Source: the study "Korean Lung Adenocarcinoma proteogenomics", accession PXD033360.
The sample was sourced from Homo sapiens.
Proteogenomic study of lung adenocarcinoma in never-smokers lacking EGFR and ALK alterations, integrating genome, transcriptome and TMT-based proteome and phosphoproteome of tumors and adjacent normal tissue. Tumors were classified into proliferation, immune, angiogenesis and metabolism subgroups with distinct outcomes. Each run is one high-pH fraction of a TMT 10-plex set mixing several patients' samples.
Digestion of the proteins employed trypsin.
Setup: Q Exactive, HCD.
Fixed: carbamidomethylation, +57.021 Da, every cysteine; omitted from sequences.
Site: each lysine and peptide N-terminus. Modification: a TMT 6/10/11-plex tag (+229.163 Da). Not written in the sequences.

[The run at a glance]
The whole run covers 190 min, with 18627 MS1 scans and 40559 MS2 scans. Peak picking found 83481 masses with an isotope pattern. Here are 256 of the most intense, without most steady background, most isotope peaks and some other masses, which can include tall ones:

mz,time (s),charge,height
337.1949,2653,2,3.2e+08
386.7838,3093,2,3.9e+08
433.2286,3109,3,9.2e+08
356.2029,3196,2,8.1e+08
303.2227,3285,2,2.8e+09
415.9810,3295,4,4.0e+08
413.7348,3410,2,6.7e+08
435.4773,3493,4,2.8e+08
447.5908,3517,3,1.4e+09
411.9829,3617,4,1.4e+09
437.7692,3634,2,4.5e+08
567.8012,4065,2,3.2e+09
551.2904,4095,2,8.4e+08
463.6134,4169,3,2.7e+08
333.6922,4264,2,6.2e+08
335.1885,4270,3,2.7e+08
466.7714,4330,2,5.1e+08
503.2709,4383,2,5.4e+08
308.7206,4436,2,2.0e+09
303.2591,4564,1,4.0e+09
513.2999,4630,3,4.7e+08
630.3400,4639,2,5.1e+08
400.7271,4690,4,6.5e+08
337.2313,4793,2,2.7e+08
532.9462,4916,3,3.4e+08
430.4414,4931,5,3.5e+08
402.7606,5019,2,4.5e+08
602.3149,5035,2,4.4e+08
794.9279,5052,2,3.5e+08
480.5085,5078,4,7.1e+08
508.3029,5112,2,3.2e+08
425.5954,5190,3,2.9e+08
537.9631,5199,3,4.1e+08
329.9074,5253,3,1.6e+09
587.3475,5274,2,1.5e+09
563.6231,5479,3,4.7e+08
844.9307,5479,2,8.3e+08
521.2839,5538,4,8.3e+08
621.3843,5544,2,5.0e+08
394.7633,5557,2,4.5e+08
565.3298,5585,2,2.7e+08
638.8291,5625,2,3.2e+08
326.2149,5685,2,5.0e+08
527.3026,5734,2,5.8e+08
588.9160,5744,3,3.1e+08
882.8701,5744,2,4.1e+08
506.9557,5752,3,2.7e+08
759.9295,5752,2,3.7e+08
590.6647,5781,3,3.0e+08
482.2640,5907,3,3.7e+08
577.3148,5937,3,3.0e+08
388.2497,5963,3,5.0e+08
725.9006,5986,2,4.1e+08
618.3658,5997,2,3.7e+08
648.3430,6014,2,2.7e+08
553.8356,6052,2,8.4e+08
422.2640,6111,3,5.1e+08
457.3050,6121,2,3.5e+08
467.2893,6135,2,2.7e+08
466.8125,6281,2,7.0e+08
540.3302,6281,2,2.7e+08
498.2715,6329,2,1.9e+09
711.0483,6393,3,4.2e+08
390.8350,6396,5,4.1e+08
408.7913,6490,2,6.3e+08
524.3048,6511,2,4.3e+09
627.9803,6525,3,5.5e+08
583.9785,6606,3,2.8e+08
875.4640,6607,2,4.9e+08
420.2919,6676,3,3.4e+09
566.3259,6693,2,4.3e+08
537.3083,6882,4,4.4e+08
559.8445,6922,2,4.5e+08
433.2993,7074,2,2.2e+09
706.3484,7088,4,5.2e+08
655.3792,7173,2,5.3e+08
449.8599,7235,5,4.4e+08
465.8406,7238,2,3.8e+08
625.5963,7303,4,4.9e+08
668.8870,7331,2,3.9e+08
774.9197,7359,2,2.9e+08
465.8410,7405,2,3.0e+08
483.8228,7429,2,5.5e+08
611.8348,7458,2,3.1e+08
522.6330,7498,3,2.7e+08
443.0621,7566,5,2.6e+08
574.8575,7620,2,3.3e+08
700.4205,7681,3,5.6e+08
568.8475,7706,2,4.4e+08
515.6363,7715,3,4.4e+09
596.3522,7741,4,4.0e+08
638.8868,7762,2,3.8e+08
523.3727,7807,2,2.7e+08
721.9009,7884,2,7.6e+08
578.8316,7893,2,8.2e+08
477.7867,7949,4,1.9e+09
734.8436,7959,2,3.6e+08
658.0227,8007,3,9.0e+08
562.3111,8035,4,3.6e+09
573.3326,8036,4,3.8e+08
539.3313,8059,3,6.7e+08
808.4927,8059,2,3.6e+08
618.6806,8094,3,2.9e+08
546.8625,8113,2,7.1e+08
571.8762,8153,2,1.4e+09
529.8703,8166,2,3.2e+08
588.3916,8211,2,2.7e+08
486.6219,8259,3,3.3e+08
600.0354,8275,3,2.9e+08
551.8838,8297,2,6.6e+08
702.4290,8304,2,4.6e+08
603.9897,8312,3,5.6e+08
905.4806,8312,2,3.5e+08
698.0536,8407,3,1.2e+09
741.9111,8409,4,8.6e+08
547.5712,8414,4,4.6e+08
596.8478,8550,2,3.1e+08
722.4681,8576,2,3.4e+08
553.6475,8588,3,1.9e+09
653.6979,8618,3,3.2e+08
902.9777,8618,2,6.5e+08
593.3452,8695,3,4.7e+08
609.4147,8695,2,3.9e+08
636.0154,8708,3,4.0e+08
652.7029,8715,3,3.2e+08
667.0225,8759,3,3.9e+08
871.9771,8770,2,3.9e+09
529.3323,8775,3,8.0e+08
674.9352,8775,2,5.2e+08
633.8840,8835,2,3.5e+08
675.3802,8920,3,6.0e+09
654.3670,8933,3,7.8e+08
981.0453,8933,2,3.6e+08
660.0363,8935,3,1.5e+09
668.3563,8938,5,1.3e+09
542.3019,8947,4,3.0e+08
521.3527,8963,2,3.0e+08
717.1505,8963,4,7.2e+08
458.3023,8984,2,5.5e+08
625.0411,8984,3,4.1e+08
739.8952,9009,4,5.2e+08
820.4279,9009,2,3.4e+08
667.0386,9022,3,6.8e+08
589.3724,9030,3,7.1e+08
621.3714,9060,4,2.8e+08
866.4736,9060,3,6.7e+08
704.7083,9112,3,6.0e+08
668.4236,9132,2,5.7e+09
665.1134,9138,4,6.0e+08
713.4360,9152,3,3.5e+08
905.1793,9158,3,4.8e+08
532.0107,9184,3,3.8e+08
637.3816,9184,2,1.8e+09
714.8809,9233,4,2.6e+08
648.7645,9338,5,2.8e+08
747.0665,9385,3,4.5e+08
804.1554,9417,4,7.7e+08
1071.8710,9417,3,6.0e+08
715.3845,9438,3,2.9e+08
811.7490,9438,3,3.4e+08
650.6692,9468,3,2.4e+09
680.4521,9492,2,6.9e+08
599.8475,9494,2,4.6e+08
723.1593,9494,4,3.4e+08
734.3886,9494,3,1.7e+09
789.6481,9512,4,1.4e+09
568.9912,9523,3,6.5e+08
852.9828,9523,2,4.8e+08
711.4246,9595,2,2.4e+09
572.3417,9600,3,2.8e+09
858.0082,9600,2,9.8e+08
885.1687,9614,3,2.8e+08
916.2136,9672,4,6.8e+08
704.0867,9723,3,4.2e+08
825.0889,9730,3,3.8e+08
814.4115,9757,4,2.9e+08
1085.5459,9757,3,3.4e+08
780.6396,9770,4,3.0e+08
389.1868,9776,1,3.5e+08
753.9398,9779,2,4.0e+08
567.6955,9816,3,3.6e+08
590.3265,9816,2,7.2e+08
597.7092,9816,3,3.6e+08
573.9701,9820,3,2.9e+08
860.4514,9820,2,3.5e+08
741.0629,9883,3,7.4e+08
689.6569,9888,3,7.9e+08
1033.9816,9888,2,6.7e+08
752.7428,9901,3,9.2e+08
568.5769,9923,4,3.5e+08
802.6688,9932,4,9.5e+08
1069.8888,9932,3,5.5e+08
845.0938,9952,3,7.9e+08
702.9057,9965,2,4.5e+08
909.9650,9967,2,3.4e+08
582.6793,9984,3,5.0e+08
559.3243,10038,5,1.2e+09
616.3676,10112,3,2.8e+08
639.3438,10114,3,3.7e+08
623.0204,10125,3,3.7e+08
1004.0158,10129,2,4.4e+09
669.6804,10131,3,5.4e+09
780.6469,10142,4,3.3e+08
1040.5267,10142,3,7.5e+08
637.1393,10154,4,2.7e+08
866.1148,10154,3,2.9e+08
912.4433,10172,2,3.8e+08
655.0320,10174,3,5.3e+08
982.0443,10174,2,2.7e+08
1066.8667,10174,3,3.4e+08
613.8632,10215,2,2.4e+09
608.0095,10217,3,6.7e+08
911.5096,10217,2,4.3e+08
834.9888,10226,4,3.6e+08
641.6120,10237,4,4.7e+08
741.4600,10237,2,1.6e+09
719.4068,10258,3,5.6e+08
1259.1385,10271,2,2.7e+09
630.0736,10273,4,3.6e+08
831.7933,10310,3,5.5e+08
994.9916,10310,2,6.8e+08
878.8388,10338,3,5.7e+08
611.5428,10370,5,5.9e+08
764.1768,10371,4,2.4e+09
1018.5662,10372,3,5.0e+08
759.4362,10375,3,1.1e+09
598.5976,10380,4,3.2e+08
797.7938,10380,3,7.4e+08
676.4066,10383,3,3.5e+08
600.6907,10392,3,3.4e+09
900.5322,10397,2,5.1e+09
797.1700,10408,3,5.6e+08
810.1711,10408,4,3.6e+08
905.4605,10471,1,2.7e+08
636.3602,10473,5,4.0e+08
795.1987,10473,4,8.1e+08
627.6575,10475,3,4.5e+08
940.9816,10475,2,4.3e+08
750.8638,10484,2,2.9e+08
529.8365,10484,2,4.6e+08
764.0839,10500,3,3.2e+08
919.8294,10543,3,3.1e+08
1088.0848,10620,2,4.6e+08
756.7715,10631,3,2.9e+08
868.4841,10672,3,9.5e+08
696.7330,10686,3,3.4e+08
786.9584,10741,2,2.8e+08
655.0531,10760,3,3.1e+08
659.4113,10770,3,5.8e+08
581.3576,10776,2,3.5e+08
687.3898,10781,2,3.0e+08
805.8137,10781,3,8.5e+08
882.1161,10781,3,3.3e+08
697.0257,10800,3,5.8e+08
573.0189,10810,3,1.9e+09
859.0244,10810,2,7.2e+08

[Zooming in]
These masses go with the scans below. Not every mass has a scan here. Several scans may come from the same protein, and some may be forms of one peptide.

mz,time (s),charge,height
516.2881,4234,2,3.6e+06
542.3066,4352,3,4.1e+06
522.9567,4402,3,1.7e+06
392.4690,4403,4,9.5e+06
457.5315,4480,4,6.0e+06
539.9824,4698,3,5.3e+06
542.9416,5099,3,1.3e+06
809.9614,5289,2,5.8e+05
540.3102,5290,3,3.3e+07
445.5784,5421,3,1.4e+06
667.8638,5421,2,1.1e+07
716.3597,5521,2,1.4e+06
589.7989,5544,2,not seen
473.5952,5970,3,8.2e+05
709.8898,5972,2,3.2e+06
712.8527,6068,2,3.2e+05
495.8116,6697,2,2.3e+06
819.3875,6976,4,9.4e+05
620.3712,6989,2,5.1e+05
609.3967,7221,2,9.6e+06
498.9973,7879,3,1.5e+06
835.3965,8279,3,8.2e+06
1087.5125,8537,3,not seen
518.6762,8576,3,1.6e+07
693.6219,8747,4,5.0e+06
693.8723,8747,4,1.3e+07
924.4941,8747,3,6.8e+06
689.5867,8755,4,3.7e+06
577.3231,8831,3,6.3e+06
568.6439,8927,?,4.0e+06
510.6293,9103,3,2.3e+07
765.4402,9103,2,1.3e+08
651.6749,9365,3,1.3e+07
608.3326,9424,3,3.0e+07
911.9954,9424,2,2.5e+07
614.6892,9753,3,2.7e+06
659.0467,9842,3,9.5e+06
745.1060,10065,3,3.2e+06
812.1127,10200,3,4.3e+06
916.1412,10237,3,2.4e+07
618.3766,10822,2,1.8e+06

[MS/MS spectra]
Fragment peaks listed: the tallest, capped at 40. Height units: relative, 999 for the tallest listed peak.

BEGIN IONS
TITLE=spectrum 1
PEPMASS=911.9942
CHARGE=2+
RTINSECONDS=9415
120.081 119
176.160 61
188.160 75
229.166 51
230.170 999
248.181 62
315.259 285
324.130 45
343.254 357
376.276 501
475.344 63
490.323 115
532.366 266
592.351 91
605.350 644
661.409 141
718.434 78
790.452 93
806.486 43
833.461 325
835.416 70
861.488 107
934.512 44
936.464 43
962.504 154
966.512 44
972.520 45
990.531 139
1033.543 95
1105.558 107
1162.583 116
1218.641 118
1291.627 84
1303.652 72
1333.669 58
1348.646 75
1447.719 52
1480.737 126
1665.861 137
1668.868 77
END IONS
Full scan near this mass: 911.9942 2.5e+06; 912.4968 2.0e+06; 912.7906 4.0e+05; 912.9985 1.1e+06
Candidate peptides:
1. IFDIDEAEEGVK (99%)
Fragment matches:
imm. F	120.081
intact tag	230.170
a1	315.259
b1	343.254
y1	376.276
y2	475.344
b2	490.323
y3	532.366
b3	605.350
y4	661.409
b4	718.434
y5	790.452
b5	833.461
y6	861.488
a6	934.512
b6	962.504
y7-H2O	972.520
y7	990.531
b7	1033.543
y8	1105.558
b8	1162.583
y9	1218.641
b9	1291.627
y10	1333.669
b10	1348.646
b11	1447.719
y11	1480.737

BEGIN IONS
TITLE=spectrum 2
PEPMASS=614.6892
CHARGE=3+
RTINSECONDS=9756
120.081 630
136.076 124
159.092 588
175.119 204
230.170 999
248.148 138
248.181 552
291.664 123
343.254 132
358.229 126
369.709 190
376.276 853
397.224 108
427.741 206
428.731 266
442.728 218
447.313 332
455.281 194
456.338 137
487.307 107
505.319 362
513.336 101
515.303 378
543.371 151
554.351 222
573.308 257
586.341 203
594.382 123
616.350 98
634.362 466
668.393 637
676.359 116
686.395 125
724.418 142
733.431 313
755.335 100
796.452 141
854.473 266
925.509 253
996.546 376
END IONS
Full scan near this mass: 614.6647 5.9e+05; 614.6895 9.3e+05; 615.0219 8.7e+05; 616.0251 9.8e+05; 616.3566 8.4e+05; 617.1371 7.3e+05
Candidate peptides:
1. PQVNWAALVEEK (99%)
Fragment matches:
imm. W	159.092
intact tag	230.170
y1	376.276
b2	455.281
y2-H2O	487.307
y2	505.319
b3	554.351
y3-H2O	616.350
y3	634.362
b4	668.393
y4	733.431
b5	854.473
b6	925.509
b7	996.546

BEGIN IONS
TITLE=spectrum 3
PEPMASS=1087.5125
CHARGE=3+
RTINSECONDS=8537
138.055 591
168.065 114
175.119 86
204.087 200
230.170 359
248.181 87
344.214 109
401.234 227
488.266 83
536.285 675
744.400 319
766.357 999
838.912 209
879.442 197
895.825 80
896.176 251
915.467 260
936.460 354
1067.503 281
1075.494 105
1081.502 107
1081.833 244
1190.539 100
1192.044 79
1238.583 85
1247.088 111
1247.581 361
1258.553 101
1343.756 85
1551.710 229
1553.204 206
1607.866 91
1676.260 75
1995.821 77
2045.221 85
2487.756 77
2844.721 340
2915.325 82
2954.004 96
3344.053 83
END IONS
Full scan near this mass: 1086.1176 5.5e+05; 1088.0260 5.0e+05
Candidate peptides:
1. NGSYDIGMACGVESMSLADRGNPGNITSR via the M+2 peak (90%)
Fragment matches:
y1	175.119
intact tag	230.170
b1	344.214
b2	401.234
b3	488.266
y10 2+	536.285
y7	744.400
b5	766.357
b6	879.442
y9	915.467
b7	936.460
b8	1067.503
y23 2+	1190.539
b21-H2O 2+	1192.044
y24-NH3 2+	1238.583
y24 2+	1247.088
y24 2+ iso1	1247.581
y28	2915.325

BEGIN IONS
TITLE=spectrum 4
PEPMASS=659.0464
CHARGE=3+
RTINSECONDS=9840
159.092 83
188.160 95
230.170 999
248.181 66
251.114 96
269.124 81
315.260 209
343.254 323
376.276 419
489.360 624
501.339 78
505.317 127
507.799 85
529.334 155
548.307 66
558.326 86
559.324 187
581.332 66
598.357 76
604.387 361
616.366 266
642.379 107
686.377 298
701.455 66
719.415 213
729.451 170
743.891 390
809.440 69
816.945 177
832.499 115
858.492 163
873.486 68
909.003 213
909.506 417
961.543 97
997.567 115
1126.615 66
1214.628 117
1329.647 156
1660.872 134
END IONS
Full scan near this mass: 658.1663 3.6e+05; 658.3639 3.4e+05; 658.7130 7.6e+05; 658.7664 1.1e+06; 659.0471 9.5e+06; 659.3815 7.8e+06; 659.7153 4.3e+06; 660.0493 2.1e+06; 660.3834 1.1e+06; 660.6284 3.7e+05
Candidate peptides:
1. LWSLERELDDLK (99%)
Fragment matches:
imm. W	159.092
intact tag	230.170
a1	315.260
b1	343.254
y1	376.276
y2	489.360
a2	501.339
b6 2+	507.799
b2	529.334
y7 2+	559.324
b3-H2O	598.357
y3	604.387
b3	616.366
b9 2+	686.377
a4	701.455
y4	719.415
b4	729.451
b10 2+	743.891
y11 2+	816.945
y5	832.499
b5	858.492
y6	961.543
b6-NH3	997.567
b7-NH3	1126.615

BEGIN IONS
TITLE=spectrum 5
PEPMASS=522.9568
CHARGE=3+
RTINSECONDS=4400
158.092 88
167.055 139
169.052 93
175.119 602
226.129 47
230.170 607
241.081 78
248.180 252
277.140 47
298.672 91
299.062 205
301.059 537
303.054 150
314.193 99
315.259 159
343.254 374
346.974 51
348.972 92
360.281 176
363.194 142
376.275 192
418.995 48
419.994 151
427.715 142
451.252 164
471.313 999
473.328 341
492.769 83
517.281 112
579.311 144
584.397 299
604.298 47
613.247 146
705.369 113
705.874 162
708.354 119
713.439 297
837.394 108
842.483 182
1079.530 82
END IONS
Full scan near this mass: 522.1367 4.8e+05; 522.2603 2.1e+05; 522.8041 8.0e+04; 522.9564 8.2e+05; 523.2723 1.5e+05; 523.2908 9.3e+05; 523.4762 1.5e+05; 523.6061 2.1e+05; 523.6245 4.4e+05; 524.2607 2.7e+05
Candidate peptides:
1. LQLEEEQHRR (99%)
Fragment matches:
y1-NH3	158.092
y1	175.119
y3-NH3 2+	226.129
intact tag	230.170
y4 2+	298.672
y2-NH3	314.193
a1	315.259
b1	343.254
y5 2+	363.194
y6 2+	427.715
y3-NH3	451.252
b2	471.313
precursor-NH3 3+	517.281
y4-NH3	579.311
b3	584.397
y9-NH3 2+	604.298
y5-NH3	708.354
b4	713.439
y6-NH3	837.394
b5	842.483
y8-NH3	1079.530

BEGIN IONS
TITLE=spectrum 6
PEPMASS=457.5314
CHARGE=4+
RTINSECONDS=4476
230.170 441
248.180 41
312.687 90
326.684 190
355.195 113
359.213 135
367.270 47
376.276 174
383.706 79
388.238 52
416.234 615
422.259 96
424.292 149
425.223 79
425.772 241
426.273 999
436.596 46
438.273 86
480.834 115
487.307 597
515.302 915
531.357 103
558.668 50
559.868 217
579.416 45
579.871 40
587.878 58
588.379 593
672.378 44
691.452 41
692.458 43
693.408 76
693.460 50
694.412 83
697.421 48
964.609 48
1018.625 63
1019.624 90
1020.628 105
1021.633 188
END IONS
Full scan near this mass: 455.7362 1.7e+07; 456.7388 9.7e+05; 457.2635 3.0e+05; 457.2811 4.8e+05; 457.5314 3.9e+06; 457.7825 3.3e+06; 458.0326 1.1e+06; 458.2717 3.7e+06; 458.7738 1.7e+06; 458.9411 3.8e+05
Candidate peptides:
1. EGVHGGTLNKK (99%)
Fragment matches:
intact tag	230.170
b4 2+	326.684
b5 2+	355.195
b1	359.213
y2 2+	367.270
y1	376.276
b6 2+	383.706
a2	388.238
b2	416.234
y3 2+	424.292
b7-H2O 2+	425.223
y8 3+	438.273
y4 2+	480.834
a3	487.307
b3	515.302
y5 2+	531.357
y6 2+	559.868
y7-NH3 2+	579.871
y7 2+	588.379

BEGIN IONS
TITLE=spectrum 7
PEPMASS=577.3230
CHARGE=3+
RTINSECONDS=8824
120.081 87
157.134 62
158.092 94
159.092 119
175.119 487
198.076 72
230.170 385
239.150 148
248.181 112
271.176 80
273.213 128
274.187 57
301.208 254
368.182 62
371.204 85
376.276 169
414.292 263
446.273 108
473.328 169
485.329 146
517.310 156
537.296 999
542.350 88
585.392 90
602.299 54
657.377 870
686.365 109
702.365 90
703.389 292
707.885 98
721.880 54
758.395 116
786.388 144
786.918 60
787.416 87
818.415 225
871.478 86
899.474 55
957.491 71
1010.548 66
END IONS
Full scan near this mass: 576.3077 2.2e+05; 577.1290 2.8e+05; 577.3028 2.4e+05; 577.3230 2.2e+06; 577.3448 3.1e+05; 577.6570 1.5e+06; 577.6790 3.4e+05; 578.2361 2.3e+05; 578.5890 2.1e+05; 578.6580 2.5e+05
Candidate peptides:
1. ALAGDVRDWASAIR (99%)
Fragment matches:
y1-NH3	158.092
imm. W	159.092
y1	175.119
intact tag	230.170
y2-NH3	271.176
a1	273.213
b1	301.208
int(DVR)	371.204
b2	414.292
y4	446.273
b3	485.329
y5	517.310
y9 2+	537.296
b4	542.350
b5	657.377
b11 2+	686.365
y6	703.389
b12 2+	721.880
y7	818.415
y8-NH3	957.491
b8-NH3	1010.548

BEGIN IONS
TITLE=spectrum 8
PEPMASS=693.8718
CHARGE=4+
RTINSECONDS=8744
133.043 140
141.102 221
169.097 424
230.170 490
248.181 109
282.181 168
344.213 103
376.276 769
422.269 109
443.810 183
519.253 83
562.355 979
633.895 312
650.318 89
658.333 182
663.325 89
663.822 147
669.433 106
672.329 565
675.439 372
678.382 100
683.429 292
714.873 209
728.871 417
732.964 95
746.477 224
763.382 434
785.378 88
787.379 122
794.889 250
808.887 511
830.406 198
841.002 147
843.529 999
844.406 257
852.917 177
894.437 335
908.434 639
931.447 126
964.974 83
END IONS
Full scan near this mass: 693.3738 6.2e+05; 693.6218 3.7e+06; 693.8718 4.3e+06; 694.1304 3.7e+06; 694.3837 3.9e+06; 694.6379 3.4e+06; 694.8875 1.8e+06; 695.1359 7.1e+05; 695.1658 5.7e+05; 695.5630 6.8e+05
Candidate peptides:
1. NQGEEQRGGGTLCAQLPALWK via the M+1 peak (99%)
Fragment matches:
imm. C(cam)	133.043
int(PA-CO)	141.102
int(PA)	169.097
intact tag	230.170
int(LPA)	282.181
b1	344.213
y1	376.276
y5 2+	422.269
y2	562.355
b4	658.333
b11-H2O 2+	663.325
b11-NH3 2+	663.822
b11 2+	672.329
y3	675.439
b12 2+	728.871
y4	746.477
b5	787.379
b13 2+	808.887
y5	843.529
b14 2+	844.406
b15 2+	908.434
b16 2+	964.974

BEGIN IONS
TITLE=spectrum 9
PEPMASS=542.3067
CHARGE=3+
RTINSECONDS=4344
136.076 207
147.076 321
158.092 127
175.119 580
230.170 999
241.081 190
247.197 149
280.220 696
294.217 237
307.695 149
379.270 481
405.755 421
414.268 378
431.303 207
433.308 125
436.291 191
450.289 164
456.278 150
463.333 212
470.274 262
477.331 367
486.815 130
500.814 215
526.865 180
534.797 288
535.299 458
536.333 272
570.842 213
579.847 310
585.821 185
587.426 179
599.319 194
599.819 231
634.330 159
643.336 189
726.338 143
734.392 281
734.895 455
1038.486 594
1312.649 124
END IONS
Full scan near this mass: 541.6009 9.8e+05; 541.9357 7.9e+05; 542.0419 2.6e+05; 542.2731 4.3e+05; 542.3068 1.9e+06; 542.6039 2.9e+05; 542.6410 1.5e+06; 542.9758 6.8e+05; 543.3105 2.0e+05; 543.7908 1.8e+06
Candidate peptides:
1. KPSQTASYER (99%)
Fragment matches:
imm. Y	136.076
y1-NH3	158.092
y1	175.119
intact tag	230.170
b1 2+	294.217
b4 2+	450.289
b5 2+	500.814
b6 2+	536.333
b7-H2O 2+	570.842
b7 2+	579.847
b1	587.426
y6	726.338
y9	1038.486

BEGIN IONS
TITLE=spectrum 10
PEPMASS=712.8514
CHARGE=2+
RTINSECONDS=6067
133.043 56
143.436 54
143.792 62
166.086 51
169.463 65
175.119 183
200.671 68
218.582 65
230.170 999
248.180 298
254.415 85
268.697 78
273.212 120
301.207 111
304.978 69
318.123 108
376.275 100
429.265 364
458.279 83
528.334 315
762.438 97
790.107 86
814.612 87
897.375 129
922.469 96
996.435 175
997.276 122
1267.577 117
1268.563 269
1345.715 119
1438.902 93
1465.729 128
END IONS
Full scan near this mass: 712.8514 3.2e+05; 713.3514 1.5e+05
Candidate peptides:
1. AQVFSCPACR (99%)
Fragment matches:
imm. C(cam)	133.043
y1	175.119
intact tag	230.170
a1	273.212
b1	301.207
y2-NH3	318.123
b2	429.265
b3	528.334
b5	762.438
y7	897.375
b6	922.469
y8	996.435

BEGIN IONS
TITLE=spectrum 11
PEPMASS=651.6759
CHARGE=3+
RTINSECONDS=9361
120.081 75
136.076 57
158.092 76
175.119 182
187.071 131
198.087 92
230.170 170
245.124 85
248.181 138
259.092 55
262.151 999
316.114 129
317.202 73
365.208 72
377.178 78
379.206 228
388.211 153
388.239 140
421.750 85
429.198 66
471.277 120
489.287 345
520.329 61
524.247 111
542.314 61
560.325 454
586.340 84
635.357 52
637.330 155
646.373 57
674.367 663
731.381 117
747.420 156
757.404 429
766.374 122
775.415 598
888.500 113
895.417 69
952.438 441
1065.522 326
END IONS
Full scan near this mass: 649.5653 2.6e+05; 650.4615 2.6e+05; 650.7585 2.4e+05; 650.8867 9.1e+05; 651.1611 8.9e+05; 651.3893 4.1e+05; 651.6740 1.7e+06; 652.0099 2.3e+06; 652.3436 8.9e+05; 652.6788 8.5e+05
Candidate peptides:
1. SATANTILGEEIFDSR (99%)
Fragment matches:
imm. F	120.081
y1-NH3	158.092
y1	175.119
int(GE)	187.071
intact tag	230.170
y2-NH3	245.124
int(EE)	259.092
y2	262.151
int(GEE)	316.114
b1	317.202
y3	377.178
b2	388.239
int(LGEE)	429.198
b3-H2O	471.277
b3	489.287
y4	524.247
b4-H2O	542.314
b4	560.325
y5	637.330
a5	646.373
b5	674.367
a6	747.420
b6-H2O	757.404
y6	766.374
b6	775.415
b7	888.500
y7	895.417
y8	952.438
y9	1065.522

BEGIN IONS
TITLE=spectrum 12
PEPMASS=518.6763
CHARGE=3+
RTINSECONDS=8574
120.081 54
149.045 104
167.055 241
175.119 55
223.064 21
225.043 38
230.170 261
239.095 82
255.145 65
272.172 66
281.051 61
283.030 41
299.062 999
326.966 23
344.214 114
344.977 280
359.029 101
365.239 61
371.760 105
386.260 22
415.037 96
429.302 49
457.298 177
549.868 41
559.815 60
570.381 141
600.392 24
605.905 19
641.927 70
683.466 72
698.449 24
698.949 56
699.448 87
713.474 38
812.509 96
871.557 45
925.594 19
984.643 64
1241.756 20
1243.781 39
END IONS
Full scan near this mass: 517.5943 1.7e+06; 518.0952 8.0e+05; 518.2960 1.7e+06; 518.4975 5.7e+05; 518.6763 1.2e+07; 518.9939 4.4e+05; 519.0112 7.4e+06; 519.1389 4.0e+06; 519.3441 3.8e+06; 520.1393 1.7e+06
Candidate peptides:
1. NLILELKPR (99%)
Fragment matches:
y1	175.119
intact tag	230.170
y2-NH3	255.145
y2	272.172
b1	344.214
y4 2+	371.760
a2	429.302
b2	457.298
b3	570.381
int(ELK)	600.392
y8 2+	605.905
b7 2+	641.927
b4	683.466
int(LELK)	713.474
b5	812.509
y5	871.557
b6	925.594
y6	984.643

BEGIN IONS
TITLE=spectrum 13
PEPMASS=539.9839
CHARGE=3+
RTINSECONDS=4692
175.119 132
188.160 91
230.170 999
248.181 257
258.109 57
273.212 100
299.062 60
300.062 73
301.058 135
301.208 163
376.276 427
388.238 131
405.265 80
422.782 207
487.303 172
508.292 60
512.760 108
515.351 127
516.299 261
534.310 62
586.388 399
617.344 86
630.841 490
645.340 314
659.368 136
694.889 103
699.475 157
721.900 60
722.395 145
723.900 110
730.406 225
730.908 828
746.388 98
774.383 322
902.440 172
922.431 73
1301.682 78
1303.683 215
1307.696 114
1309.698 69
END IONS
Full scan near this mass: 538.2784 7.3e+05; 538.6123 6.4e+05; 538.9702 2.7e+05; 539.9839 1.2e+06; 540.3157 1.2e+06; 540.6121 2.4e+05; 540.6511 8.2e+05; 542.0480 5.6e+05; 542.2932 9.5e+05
Candidate peptides:
1. ASQEEQIARK (99%)
Fragment matches:
intact tag	230.170
a1	273.212
b1	301.208
y1	376.276
b2	388.238
y5 2+	422.782
y6 2+	487.303
y2-NH3	515.351
b3	516.299
precursor-NH3 3+	534.310
y3-NH3	586.388
a4	617.344
b4	645.340
y9 2+	659.368
y4-NH3	699.475
a5	746.388
b5	774.383
b6	902.440

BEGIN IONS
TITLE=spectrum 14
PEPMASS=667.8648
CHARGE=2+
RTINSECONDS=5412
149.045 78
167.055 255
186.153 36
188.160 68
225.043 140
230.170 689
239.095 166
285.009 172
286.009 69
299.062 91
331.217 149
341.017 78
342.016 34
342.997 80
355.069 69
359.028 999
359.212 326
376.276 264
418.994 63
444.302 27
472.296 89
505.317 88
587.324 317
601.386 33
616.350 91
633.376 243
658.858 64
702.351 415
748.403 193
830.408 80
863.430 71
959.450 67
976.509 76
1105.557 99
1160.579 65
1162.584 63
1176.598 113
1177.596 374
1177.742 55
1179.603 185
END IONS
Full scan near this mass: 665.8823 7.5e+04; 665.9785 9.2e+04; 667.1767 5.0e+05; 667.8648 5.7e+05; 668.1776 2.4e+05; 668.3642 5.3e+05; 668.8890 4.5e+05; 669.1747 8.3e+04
Candidate peptides:
1. ELDDQEK (99%)
Fragment matches:
intact tag	230.170
a1	331.217
b1	359.212
y1	376.276
a2	444.302
b2	472.296
y2	505.317
b3	587.324
y3-NH3	616.350
y3	633.376
precursor-H2O 2+	658.858
b4	702.351
y4	748.403
b5	830.408
y5	863.430
b6	959.450
y6	976.509

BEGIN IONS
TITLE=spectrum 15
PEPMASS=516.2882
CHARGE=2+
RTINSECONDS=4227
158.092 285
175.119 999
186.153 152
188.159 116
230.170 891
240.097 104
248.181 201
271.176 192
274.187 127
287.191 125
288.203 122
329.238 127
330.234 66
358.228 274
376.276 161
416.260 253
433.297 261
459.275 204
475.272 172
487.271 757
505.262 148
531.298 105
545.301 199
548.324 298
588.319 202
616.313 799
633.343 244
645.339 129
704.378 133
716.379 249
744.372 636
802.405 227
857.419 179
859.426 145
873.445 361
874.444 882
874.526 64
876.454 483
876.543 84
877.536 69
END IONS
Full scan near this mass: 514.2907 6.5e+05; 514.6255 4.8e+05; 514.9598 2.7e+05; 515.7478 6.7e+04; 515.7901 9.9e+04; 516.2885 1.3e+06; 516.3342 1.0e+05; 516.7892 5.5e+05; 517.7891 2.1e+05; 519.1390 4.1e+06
Candidate peptides:
1. GAEEQLR (99%)
Fragment matches:
y1-NH3	158.092
y1	175.119
intact tag	230.170
y2-NH3	271.176
b1	287.191
y2	288.203
a2	330.234
b2	358.228
y3	416.260
a3	459.275
b3	487.271
y4	545.301
a4	588.319
b4	616.313
a5	716.379
b5	744.372

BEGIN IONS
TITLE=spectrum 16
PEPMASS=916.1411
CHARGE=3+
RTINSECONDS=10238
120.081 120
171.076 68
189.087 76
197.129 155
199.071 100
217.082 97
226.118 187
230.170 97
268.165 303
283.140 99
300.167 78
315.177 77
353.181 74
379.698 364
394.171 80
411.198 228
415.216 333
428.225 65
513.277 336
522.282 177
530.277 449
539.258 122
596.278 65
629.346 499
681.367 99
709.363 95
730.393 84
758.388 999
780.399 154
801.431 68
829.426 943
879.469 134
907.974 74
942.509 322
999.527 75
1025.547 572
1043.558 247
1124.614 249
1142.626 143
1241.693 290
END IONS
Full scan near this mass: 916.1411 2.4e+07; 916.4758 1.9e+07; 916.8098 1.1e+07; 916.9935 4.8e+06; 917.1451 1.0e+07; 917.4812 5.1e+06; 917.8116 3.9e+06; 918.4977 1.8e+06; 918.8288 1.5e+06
Candidate peptides:
1. GGGEVEALTVVPQGQQGLAVFTSESG (90%)
Fragment matches:
imm. F	120.081
int(TS-H2O)	171.076
int(TS)	189.087
int(VP)	197.129
int(SE-H2O)	199.071
int(SE)	217.082
int(PQ)	226.118
intact tag	230.170
int(PQG)	283.140
int(PQGQ)	411.198
int(EALT)	415.216
b4	530.277
int(PQGQQ)	539.258
int(PQGQQG)	596.278
b5	629.346
a6	730.393
b6	758.388
a7	801.431
b7	829.426
b8	942.509
b9-H2O	1025.547
b9	1043.558
b10-H2O	1124.614
b10	1142.626
b11	1241.693

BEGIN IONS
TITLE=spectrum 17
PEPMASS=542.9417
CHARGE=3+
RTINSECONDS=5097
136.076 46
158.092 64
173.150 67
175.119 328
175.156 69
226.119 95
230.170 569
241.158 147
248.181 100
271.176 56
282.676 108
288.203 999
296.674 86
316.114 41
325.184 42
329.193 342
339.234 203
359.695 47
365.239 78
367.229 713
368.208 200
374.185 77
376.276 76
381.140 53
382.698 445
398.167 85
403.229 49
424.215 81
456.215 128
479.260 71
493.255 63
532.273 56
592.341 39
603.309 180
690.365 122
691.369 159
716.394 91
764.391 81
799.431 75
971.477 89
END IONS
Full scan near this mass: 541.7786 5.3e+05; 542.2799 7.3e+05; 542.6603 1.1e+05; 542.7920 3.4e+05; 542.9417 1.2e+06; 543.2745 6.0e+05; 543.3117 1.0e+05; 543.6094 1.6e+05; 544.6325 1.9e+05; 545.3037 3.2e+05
Candidate peptides:
1. HPQGDM(ox)IAEDIR (99%)
Fragment matches:
y1-NH3	158.092
y1	175.119
int(PQ)	226.119
intact tag	230.170
y2-NH3	271.176
y2	288.203
b3 2+	296.674
int(AED)	316.114
b4 2+	325.184
a1	339.234
b1	367.229
b5-NH3 2+	374.185
b5 2+	382.698
int(PQGD)	398.167
y3	403.229
b6 2+	456.215
y4	532.273
b3	592.341
y5	603.309
y6	716.394
b5	764.391
y7-CH4SO	799.431
y9-CH4SO	971.477

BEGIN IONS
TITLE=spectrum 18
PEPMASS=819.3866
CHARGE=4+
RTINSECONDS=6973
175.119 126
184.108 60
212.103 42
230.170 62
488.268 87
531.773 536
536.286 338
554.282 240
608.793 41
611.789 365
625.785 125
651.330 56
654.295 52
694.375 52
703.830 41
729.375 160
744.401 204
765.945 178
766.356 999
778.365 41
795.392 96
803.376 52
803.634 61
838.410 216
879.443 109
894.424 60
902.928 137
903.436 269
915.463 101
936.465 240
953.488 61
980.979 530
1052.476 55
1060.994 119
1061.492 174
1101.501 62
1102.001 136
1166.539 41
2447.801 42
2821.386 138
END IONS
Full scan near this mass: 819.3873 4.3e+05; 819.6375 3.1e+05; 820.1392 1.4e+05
Candidate peptides:
1. NGSYDIGM(ox)ACGVESMSLADRGNPGNITSR (99%)
Fragment matches:
y1	175.119
int(NP-CO)	184.108
int(NP)	212.103
intact tag	230.170
b3	488.268
y10 2+	536.286
b4	651.330
y14 2+	729.375
y7	744.401
b5	766.356
y16 2+	838.410
b6	879.443
y17-NH3 2+	894.424
y17 2+	902.928
y17 2+ iso1	903.436
y9	915.463
b7	936.465
y19 2+	980.979
y20-NH3 2+	1052.476
y20 2+	1060.994
y20 2+ iso1	1061.492

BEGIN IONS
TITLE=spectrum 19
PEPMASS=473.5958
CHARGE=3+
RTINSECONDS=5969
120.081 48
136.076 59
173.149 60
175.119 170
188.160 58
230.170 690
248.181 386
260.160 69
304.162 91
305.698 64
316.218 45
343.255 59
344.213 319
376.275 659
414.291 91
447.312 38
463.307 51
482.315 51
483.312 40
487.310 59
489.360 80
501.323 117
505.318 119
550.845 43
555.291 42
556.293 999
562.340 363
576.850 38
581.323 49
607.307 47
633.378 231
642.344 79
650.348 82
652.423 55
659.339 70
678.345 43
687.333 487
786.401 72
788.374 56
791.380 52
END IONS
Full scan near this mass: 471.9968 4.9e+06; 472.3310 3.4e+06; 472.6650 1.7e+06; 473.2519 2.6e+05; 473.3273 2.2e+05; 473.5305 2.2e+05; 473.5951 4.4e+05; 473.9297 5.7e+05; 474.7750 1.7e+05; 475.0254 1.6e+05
Candidate peptides:
1. NPDMVAGEK (99%)
Fragment matches:
intact tag	230.170
a1	316.218
b1	344.213
y1	376.275
y2-H2O	487.310
y2	505.318
b3	556.293
y3	562.340
y4	633.378
a4	659.339
b4	687.333
b5	786.401

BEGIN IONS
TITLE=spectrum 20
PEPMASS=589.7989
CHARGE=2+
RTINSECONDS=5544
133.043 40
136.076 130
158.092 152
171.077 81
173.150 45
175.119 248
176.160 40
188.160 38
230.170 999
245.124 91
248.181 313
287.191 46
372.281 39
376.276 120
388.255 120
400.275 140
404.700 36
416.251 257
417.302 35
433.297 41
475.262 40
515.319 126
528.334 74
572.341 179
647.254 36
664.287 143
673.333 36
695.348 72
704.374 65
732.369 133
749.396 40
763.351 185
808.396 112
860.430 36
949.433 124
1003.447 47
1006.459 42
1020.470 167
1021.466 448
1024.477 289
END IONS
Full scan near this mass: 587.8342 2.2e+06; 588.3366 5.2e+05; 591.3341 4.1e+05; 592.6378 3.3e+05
Candidate peptides:
1. WVGCQGSR (99%)
Fragment matches:
imm. C(cam)	133.043
y1-NH3	158.092
y1	175.119
intact tag	230.170
y2-NH3	245.124
a1	388.255
b1	416.251
b2	515.319
b3	572.341
y6-NH3	647.254
y6	664.287
a4	704.374
b4	732.369
y7	763.351
b5	860.430

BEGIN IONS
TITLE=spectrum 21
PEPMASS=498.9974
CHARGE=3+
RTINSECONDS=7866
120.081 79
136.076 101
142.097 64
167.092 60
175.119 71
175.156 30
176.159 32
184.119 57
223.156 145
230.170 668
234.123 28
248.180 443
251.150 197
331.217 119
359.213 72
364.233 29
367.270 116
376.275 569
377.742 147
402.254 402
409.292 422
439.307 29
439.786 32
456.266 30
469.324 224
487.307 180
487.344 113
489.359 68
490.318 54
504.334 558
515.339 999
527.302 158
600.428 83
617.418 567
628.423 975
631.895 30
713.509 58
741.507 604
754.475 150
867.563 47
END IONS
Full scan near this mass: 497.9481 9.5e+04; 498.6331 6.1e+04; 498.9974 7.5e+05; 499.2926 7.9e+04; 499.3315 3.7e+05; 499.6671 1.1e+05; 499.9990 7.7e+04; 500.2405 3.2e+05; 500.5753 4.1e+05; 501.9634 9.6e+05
Candidate peptides:
1. TALILHLQK (99%)
Fragment matches:
int(LH-CO)	223.156
intact tag	230.170
int(LH)	251.150
b1	331.217
int(ILH)	364.233
y1	376.275
y4 2+	377.742
b2	402.254
b6 2+	439.786
y2-NH3	487.307
a3	487.344
y2	504.334
b3	515.339
a4	600.428
y3	617.418
b4	628.423
a5	713.509
b5	741.507
y4	754.475
y5	867.563

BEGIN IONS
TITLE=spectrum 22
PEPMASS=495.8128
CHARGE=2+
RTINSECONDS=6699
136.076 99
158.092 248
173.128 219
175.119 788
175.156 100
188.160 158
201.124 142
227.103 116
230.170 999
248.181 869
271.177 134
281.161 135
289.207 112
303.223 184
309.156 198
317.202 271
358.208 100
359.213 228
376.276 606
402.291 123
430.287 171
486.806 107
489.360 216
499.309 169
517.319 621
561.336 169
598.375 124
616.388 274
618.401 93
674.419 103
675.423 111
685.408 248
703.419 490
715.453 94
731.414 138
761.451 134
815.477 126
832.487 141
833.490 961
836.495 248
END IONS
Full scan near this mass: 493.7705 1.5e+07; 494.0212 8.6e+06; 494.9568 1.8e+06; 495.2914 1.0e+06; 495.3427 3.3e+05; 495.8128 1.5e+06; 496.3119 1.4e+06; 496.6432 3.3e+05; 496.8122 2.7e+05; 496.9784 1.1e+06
Candidate peptides:
1. SISVSLR (99%)
Fragment matches:
y1-NH3	158.092
int(IS-CO)	173.128
y1	175.119
int(IS)	201.124
intact tag	230.170
y2-NH3	271.177
a1	289.207
b1	317.202
y3-NH3	358.208
a2	402.291
b2	430.287
precursor-H2O 2+	486.806
b3-H2O	499.309
b3	517.319
y5	561.336
b4-H2O	598.375
b4	616.388
y6	674.419
a5	675.423
b5-H2O	685.408
b5	703.419

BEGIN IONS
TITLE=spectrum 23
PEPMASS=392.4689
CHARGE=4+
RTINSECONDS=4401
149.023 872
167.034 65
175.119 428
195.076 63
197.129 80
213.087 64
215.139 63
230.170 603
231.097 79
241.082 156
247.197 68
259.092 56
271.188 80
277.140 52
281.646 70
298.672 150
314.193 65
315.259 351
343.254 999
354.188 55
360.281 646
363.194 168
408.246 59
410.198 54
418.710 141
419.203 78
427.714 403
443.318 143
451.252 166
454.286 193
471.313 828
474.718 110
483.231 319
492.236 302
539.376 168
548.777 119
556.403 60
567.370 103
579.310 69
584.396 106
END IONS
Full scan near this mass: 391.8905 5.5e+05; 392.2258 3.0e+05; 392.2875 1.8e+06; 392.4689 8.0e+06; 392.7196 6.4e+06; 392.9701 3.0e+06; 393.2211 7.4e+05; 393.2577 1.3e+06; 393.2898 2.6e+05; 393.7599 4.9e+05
Same neutral mass as scan 5, at another charge and at about the same time. Shared peaks include that scan's b1, b2, b3, y1, y4 2+, y5 2+ and y6 2+.
Candidate peptides:
1. LQLEEEQHRR (99%)
Fragment matches:
y1	175.119
intact tag	230.170
int(EE-CO)	231.097
int(EE-H2O)	241.082
int(EE)	259.092
y4 2+	298.672
y2-NH3	314.193
a1	315.259
b1	343.254
y5-H2O 2+	354.188
y5 2+	363.194
y6-H2O 2+	418.710
y6-NH3 2+	419.203
y6 2+	427.714
a2	443.318
y3-NH3	451.252
b2-NH3	454.286
b2	471.313
y7-H2O 2+	483.231
y7 2+	492.236
y8 2+	548.777
a3	556.403
b3-NH3	567.370
y4-NH3	579.310
b3	584.396

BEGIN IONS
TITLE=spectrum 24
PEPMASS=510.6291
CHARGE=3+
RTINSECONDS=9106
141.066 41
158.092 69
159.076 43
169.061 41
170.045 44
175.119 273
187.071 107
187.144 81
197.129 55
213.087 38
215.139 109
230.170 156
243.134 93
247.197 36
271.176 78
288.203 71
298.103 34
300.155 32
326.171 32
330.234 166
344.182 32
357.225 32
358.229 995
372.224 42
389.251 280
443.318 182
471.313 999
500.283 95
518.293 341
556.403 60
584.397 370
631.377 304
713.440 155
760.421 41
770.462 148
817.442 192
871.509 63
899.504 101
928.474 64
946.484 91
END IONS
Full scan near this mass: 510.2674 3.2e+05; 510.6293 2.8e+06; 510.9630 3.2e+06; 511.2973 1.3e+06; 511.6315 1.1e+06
Candidate peptides:
1. QLLEGELETLR (99%)
Fragment matches:
y1-NH3	158.092
int(EG-CO)	159.076
int(EG-H2O)	169.061
y1	175.119
int(EG)	187.071
int(TL-CO)	187.144
int(TL-H2O)	197.129
int(TL)	215.139
intact tag	230.170
int(LE)	243.134
y2-NH3	271.176
y2	288.203
int(LEG)	300.155
int(LET-H2O)	326.171
a1	330.234
int(LET)	344.182
b1	358.229
y3-NH3	372.224
y3	389.251
a2	443.318
b2	471.313
y4-H2O	500.283
y4	518.293
a3	556.403
b3	584.397
y5	631.377
b4	713.440
y6	760.421
b5	770.462
y7	817.442
a6	871.509
b6	899.504
y8-H2O	928.474
y8	946.484

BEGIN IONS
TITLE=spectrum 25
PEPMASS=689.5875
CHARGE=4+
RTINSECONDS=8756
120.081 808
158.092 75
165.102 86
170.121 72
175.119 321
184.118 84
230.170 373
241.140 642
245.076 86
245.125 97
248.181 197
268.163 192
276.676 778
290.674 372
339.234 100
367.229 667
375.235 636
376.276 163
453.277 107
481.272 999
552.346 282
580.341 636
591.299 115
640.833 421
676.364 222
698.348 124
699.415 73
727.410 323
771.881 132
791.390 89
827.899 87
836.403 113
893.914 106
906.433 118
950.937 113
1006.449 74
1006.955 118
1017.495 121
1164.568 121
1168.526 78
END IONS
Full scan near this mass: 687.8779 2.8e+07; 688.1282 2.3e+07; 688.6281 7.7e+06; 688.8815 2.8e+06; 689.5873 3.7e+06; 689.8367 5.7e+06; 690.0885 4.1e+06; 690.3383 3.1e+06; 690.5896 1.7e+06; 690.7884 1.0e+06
Candidate peptides:
1. HNVFQNDEFDVFSRDSVDLSR (99%)
Fragment matches:
imm. F	120.081
y1-NH3	158.092
y1	175.119
b1 2+	184.118
intact tag	230.170
b2 2+	241.140
int(DE)	245.076
y2-NH3	245.125
b3 2+	290.674
a1	339.234
b1	367.229
y3	375.235
a2	453.277
b2	481.272
a3	552.346
b3	580.341
y10 2+	591.299
y11 2+	640.833
y6	676.364
y12 2+	698.348
a4	699.415
b4	727.410
y13 2+	771.881
y7	791.390
y14 2+	836.403
y15 2+	893.914
y16 2+	950.937
y17-NH3 2+	1006.449
y17-NH3 2+ iso1	1006.955
y9-NH3	1017.495
y10-NH3	1164.568

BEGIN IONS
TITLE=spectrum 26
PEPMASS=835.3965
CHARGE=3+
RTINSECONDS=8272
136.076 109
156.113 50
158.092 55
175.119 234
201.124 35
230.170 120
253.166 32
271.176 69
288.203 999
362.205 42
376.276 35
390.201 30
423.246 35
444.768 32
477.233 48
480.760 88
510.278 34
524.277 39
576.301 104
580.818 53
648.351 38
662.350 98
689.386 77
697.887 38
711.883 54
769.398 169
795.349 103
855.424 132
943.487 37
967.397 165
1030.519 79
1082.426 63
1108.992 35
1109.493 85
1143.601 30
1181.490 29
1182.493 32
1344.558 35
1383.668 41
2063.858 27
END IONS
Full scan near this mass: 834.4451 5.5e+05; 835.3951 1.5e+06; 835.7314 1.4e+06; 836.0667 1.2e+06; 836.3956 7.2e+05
Candidate peptides:
1. CSVIRDSLYVDGDCTMDIR (99%)
Fragment matches:
imm. Y	136.076
y1-NH3	158.092
y1	175.119
int(SL)	201.124
intact tag	230.170
y2-NH3	271.176
y2	288.203
a1	362.205
b1	390.201
b5 2+	423.246
b2	477.233
b6 2+	480.760
b7 2+	524.277
b3	576.301
b8 2+	580.818
b9 2+	662.350
b4	689.386
b10 2+	711.883
b11 2+	769.398
y6	795.349
b13 2+	855.424
b6-NH3	943.487
y8	967.397
b7-NH3	1030.519
y9	1082.426
b17 2+	1108.992
b17 2+ iso1	1109.493
b8-NH3	1143.601
y10	1181.490
y10 iso1	1182.493
y11	1344.558

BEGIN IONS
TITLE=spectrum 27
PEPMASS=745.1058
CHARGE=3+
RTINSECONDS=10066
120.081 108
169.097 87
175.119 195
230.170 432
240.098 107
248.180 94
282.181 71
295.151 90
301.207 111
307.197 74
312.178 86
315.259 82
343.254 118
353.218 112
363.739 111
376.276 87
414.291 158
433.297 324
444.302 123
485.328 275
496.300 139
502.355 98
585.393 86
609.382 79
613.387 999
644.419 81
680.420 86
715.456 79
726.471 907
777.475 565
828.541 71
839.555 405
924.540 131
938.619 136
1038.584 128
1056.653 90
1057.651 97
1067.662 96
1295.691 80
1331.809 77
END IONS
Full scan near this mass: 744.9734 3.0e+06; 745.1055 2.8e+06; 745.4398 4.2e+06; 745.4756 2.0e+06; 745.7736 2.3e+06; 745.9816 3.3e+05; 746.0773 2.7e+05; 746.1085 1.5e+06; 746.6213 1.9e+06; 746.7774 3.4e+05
Candidate peptides:
1. ALAQLLVEQNFPAIAIHR (99%)
Fragment matches:
imm. F	120.081
int(PA)	169.097
y1	175.119
intact tag	230.170
int(PAI)	282.181
y2-NH3	295.151
b1	301.207
y2	312.178
int(PAIA)	353.218
b2	414.291
b3	485.328
y4	496.300
a4	585.393
y5	609.382
b4	613.387
y6	680.420
b5	726.471
y7	777.475
b6	839.555
y8	924.540
b7	938.619
y9	1038.584
b8	1067.662
y11	1295.691

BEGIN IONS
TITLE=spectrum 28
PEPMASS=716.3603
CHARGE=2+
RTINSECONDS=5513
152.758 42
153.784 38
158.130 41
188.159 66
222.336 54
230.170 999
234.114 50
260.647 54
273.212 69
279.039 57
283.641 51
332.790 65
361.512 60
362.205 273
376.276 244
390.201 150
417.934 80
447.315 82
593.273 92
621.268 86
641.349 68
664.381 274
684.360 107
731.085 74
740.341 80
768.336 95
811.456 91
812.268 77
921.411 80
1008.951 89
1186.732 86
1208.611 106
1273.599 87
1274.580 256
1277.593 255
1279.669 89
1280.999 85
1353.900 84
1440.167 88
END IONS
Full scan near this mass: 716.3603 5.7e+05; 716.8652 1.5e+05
Candidate peptides:
1. CCAFSNSK (95%)
Fragment matches:
intact tag	230.170
a1	362.205
y1	376.276
b1	390.201
a3	593.273
b3	621.268
y4	664.381
a4	740.341
b4	768.336
y5	811.456

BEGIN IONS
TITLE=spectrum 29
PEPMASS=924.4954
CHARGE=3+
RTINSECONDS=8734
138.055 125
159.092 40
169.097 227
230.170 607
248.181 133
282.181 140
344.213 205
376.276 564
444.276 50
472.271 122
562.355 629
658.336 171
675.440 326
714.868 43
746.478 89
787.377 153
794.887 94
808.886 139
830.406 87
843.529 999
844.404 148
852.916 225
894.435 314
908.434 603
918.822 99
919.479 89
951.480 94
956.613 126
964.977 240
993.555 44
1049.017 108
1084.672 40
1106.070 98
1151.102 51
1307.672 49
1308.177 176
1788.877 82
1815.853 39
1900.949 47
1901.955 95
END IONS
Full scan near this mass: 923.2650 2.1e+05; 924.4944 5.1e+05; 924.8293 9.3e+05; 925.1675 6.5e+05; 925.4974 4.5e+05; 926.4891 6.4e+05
Candidate peptides:
1. NQGEEQRGGGTLCAQLPALWK (99%)
Fragment matches:
imm. W	159.092
int(PA)	169.097
intact tag	230.170
int(LPA)	282.181
b1	344.213
y1	376.276
a2	444.276
b2	472.271
y2	562.355
b4	658.336
y3	675.440
y4	746.478
b5	787.377
b13 2+	808.886
y5	843.529
b14 2+	844.404
b15 2+	908.434
precursor-NH3 3+	918.822
y6	956.613
b16 2+	964.977
b18 2+	1049.017
y7	1084.672
b15	1815.853

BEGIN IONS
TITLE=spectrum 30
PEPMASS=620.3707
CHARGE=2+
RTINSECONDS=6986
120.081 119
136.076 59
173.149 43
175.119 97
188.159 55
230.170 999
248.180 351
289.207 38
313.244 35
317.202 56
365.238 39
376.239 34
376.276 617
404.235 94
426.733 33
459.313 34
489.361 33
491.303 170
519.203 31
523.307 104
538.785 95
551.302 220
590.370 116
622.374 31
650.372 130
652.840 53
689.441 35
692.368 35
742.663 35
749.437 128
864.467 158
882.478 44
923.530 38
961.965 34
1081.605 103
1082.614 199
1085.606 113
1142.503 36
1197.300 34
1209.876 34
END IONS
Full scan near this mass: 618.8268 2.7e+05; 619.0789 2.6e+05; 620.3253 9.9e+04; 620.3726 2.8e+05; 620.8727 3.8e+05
Candidate peptides:
1. SSFVVDK (99%)
Fragment matches:
imm. F	120.081
intact tag	230.170
a1	289.207
b1	317.202
a2	376.239
y1	376.276
b2	404.235
y2	491.303
a3	523.307
b3	551.302
y3	590.370
a4	622.374
b4	650.372
y4	689.441
b5	749.437
b6	864.467

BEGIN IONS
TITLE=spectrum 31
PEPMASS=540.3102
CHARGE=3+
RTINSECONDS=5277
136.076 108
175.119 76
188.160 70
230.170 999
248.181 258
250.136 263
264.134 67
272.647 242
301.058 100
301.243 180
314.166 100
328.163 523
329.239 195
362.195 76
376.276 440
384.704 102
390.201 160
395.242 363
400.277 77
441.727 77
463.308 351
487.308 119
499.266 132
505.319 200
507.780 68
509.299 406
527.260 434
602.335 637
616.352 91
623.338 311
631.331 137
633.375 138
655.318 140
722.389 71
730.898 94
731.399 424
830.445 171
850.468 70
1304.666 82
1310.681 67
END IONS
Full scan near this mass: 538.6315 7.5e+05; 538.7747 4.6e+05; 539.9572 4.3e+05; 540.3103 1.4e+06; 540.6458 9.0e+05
Candidate peptides:
1. VASDLDRQEK (99%)
Fragment matches:
intact tag	230.170
a1	301.243
b1	329.239
y1	376.276
y4 2+	395.242
b2	400.277
b3	487.308
y2	505.319
y6 2+	509.299
b4	602.335
y3-NH3	616.352
y3	633.375
b6	830.445

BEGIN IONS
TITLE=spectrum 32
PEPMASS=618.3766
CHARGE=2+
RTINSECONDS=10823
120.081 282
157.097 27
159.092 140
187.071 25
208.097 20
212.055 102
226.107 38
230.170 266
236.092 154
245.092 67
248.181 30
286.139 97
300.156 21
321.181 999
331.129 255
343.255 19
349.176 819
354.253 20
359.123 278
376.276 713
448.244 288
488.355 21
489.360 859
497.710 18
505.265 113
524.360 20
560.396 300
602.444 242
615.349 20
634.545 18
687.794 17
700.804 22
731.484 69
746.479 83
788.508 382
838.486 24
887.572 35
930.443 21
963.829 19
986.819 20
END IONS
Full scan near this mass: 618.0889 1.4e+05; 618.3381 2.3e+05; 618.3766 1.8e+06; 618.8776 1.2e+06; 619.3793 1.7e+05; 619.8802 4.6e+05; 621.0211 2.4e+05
Candidate peptides:
1. M(ox)AGELIK (98%)
Fragment matches:
intact tag	230.170
int(GEL)	300.156
y1	376.276
b2	448.244
y2	489.360
b3	505.265
y3	602.444
y4	731.484
y5	788.508

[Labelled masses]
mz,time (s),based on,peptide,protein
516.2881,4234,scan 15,GAEEQLR,PPL
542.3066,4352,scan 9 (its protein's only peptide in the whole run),KPSQTASYER,PPP1R13L (rests on one peptide)
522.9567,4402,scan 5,LQLEEEQHRR,PPL
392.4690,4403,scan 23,LQLEEEQHRR,PPL
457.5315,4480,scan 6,EGVHGGTLNKK,PFN2
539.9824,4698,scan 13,ASQEEQIARK,PPL
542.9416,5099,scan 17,HPQGDM(ox)IAEDIR,PPL
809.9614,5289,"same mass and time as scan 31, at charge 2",VASDLDRQEK,PPL
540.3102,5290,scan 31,VASDLDRQEK,PPL
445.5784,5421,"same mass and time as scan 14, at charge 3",ELDDQEK,PPL
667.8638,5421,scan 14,ELDDQEK,PPL
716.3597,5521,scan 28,CCAFSNSK,GIMAP7
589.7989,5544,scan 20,WVGCQGSR,QSOX2
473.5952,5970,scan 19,NPDMVAGEK,EIF2S2
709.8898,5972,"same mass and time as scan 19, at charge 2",NPDMVAGEK,EIF2S2
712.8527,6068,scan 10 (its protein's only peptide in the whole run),AQVFSCPACR,UHRF2 (or a close relative) (rests on one peptide)
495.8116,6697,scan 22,SISVSLR,DDX60
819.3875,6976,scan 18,NGSYDIGM(ox)ACGVESMSLADRGNPGNITSR,ACAA1
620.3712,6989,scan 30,SSFVVDK,DDX60
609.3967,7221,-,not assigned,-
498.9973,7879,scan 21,TALILHLQK,DDX60
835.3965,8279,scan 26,CSVIRDSLYVDGDCTMDIR,PFN2 (or a close relative)
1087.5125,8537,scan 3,NGSYDIGMACGVESMSLADRGNPGNITSR via the M+2 peak,ACAA1
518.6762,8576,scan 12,NLILELKPR,MYO5A
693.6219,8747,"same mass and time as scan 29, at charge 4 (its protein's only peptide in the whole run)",NQGEEQRGGGTLCAQLPALWK,DNASE2 (rests on one peptide)
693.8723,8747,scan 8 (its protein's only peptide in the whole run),NQGEEQRGGGTLCAQLPALWK via the M+1 peak,DNASE2 (rests on one peptide)
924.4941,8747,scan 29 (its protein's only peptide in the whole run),NQGEEQRGGGTLCAQLPALWK,DNASE2 (rests on one peptide)
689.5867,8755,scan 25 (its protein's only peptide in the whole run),HNVFQNDEFDVFSRDSVDLSR,ASCC2 (rests on one peptide)
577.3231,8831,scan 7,ALAGDVRDWASAIR,QSOX2
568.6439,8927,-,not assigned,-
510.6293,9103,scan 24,QLLEGELETLR,PPL
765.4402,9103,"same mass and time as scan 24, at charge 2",QLLEGELETLR,PPL
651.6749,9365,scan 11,SATANTILGEEIFDSR,GIMAP7
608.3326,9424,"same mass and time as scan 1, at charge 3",IFDIDEAEEGVK,EIF2S2
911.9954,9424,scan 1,IFDIDEAEEGVK,EIF2S2
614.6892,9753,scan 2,PQVNWAALVEEK,PPL
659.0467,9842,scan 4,LWSLERELDDLK,PPL
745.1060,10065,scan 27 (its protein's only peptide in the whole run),ALAQLLVEQNFPAIAIHR,DDX39B (or a close relative) (rests on one peptide)
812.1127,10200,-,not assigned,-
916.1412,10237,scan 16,GGGEVEALTVVPQGQQGLAVFTSESG,IFI35
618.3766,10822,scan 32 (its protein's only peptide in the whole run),M(ox)AGELIK,DDX53 (rests on one peptide)

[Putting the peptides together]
- Scans 1 and 19: 2 peptides of Eukaryotic translation initiation factor 2 subunit 2 (EIF2S2, P20042). These scans cover residues 88-99 and 191-199 of its 333 residues.
- Scans 2, 4, 5, 13, 14, 15, 17, 23, 24 and 31: 9 peptides of Periplakin (PPL, O60437). These scans cover residues 97-108, 134-145, 363-369, 514-523, 1204-1210, 1330-1339, 1464-1484 and 1612-1623 of its 1756 residues.
- Scans 6 and 26: 2 peptides of Isoform IIb of Profilin-2 (PFN2, P35080-2). These scans cover residues 71-89 and 117-127 of its 140 residues. 1 of the peptides could also come from a close relative.
- Scans 7 and 20: 2 peptides of Sulfhydryl oxidase 2 (QSOX2, Q6ZRP7). These scans cover residues 103-116 and 415-422 of its 698 residues.
- Scans 11 and 28: 2 peptides of GTPase IMAP family member 7 (GIMAP7, Q8NHV1). These scans cover residues 22-37 and 164-171 of its 300 residues.
- Scans 21, 22 and 30: 3 peptides of Probable ATP-dependent RNA helicase DDX60 (DDX60, Q8IY21). These scans cover residues 105-113, 462-468 and 1678-1684 of its 1712 residues.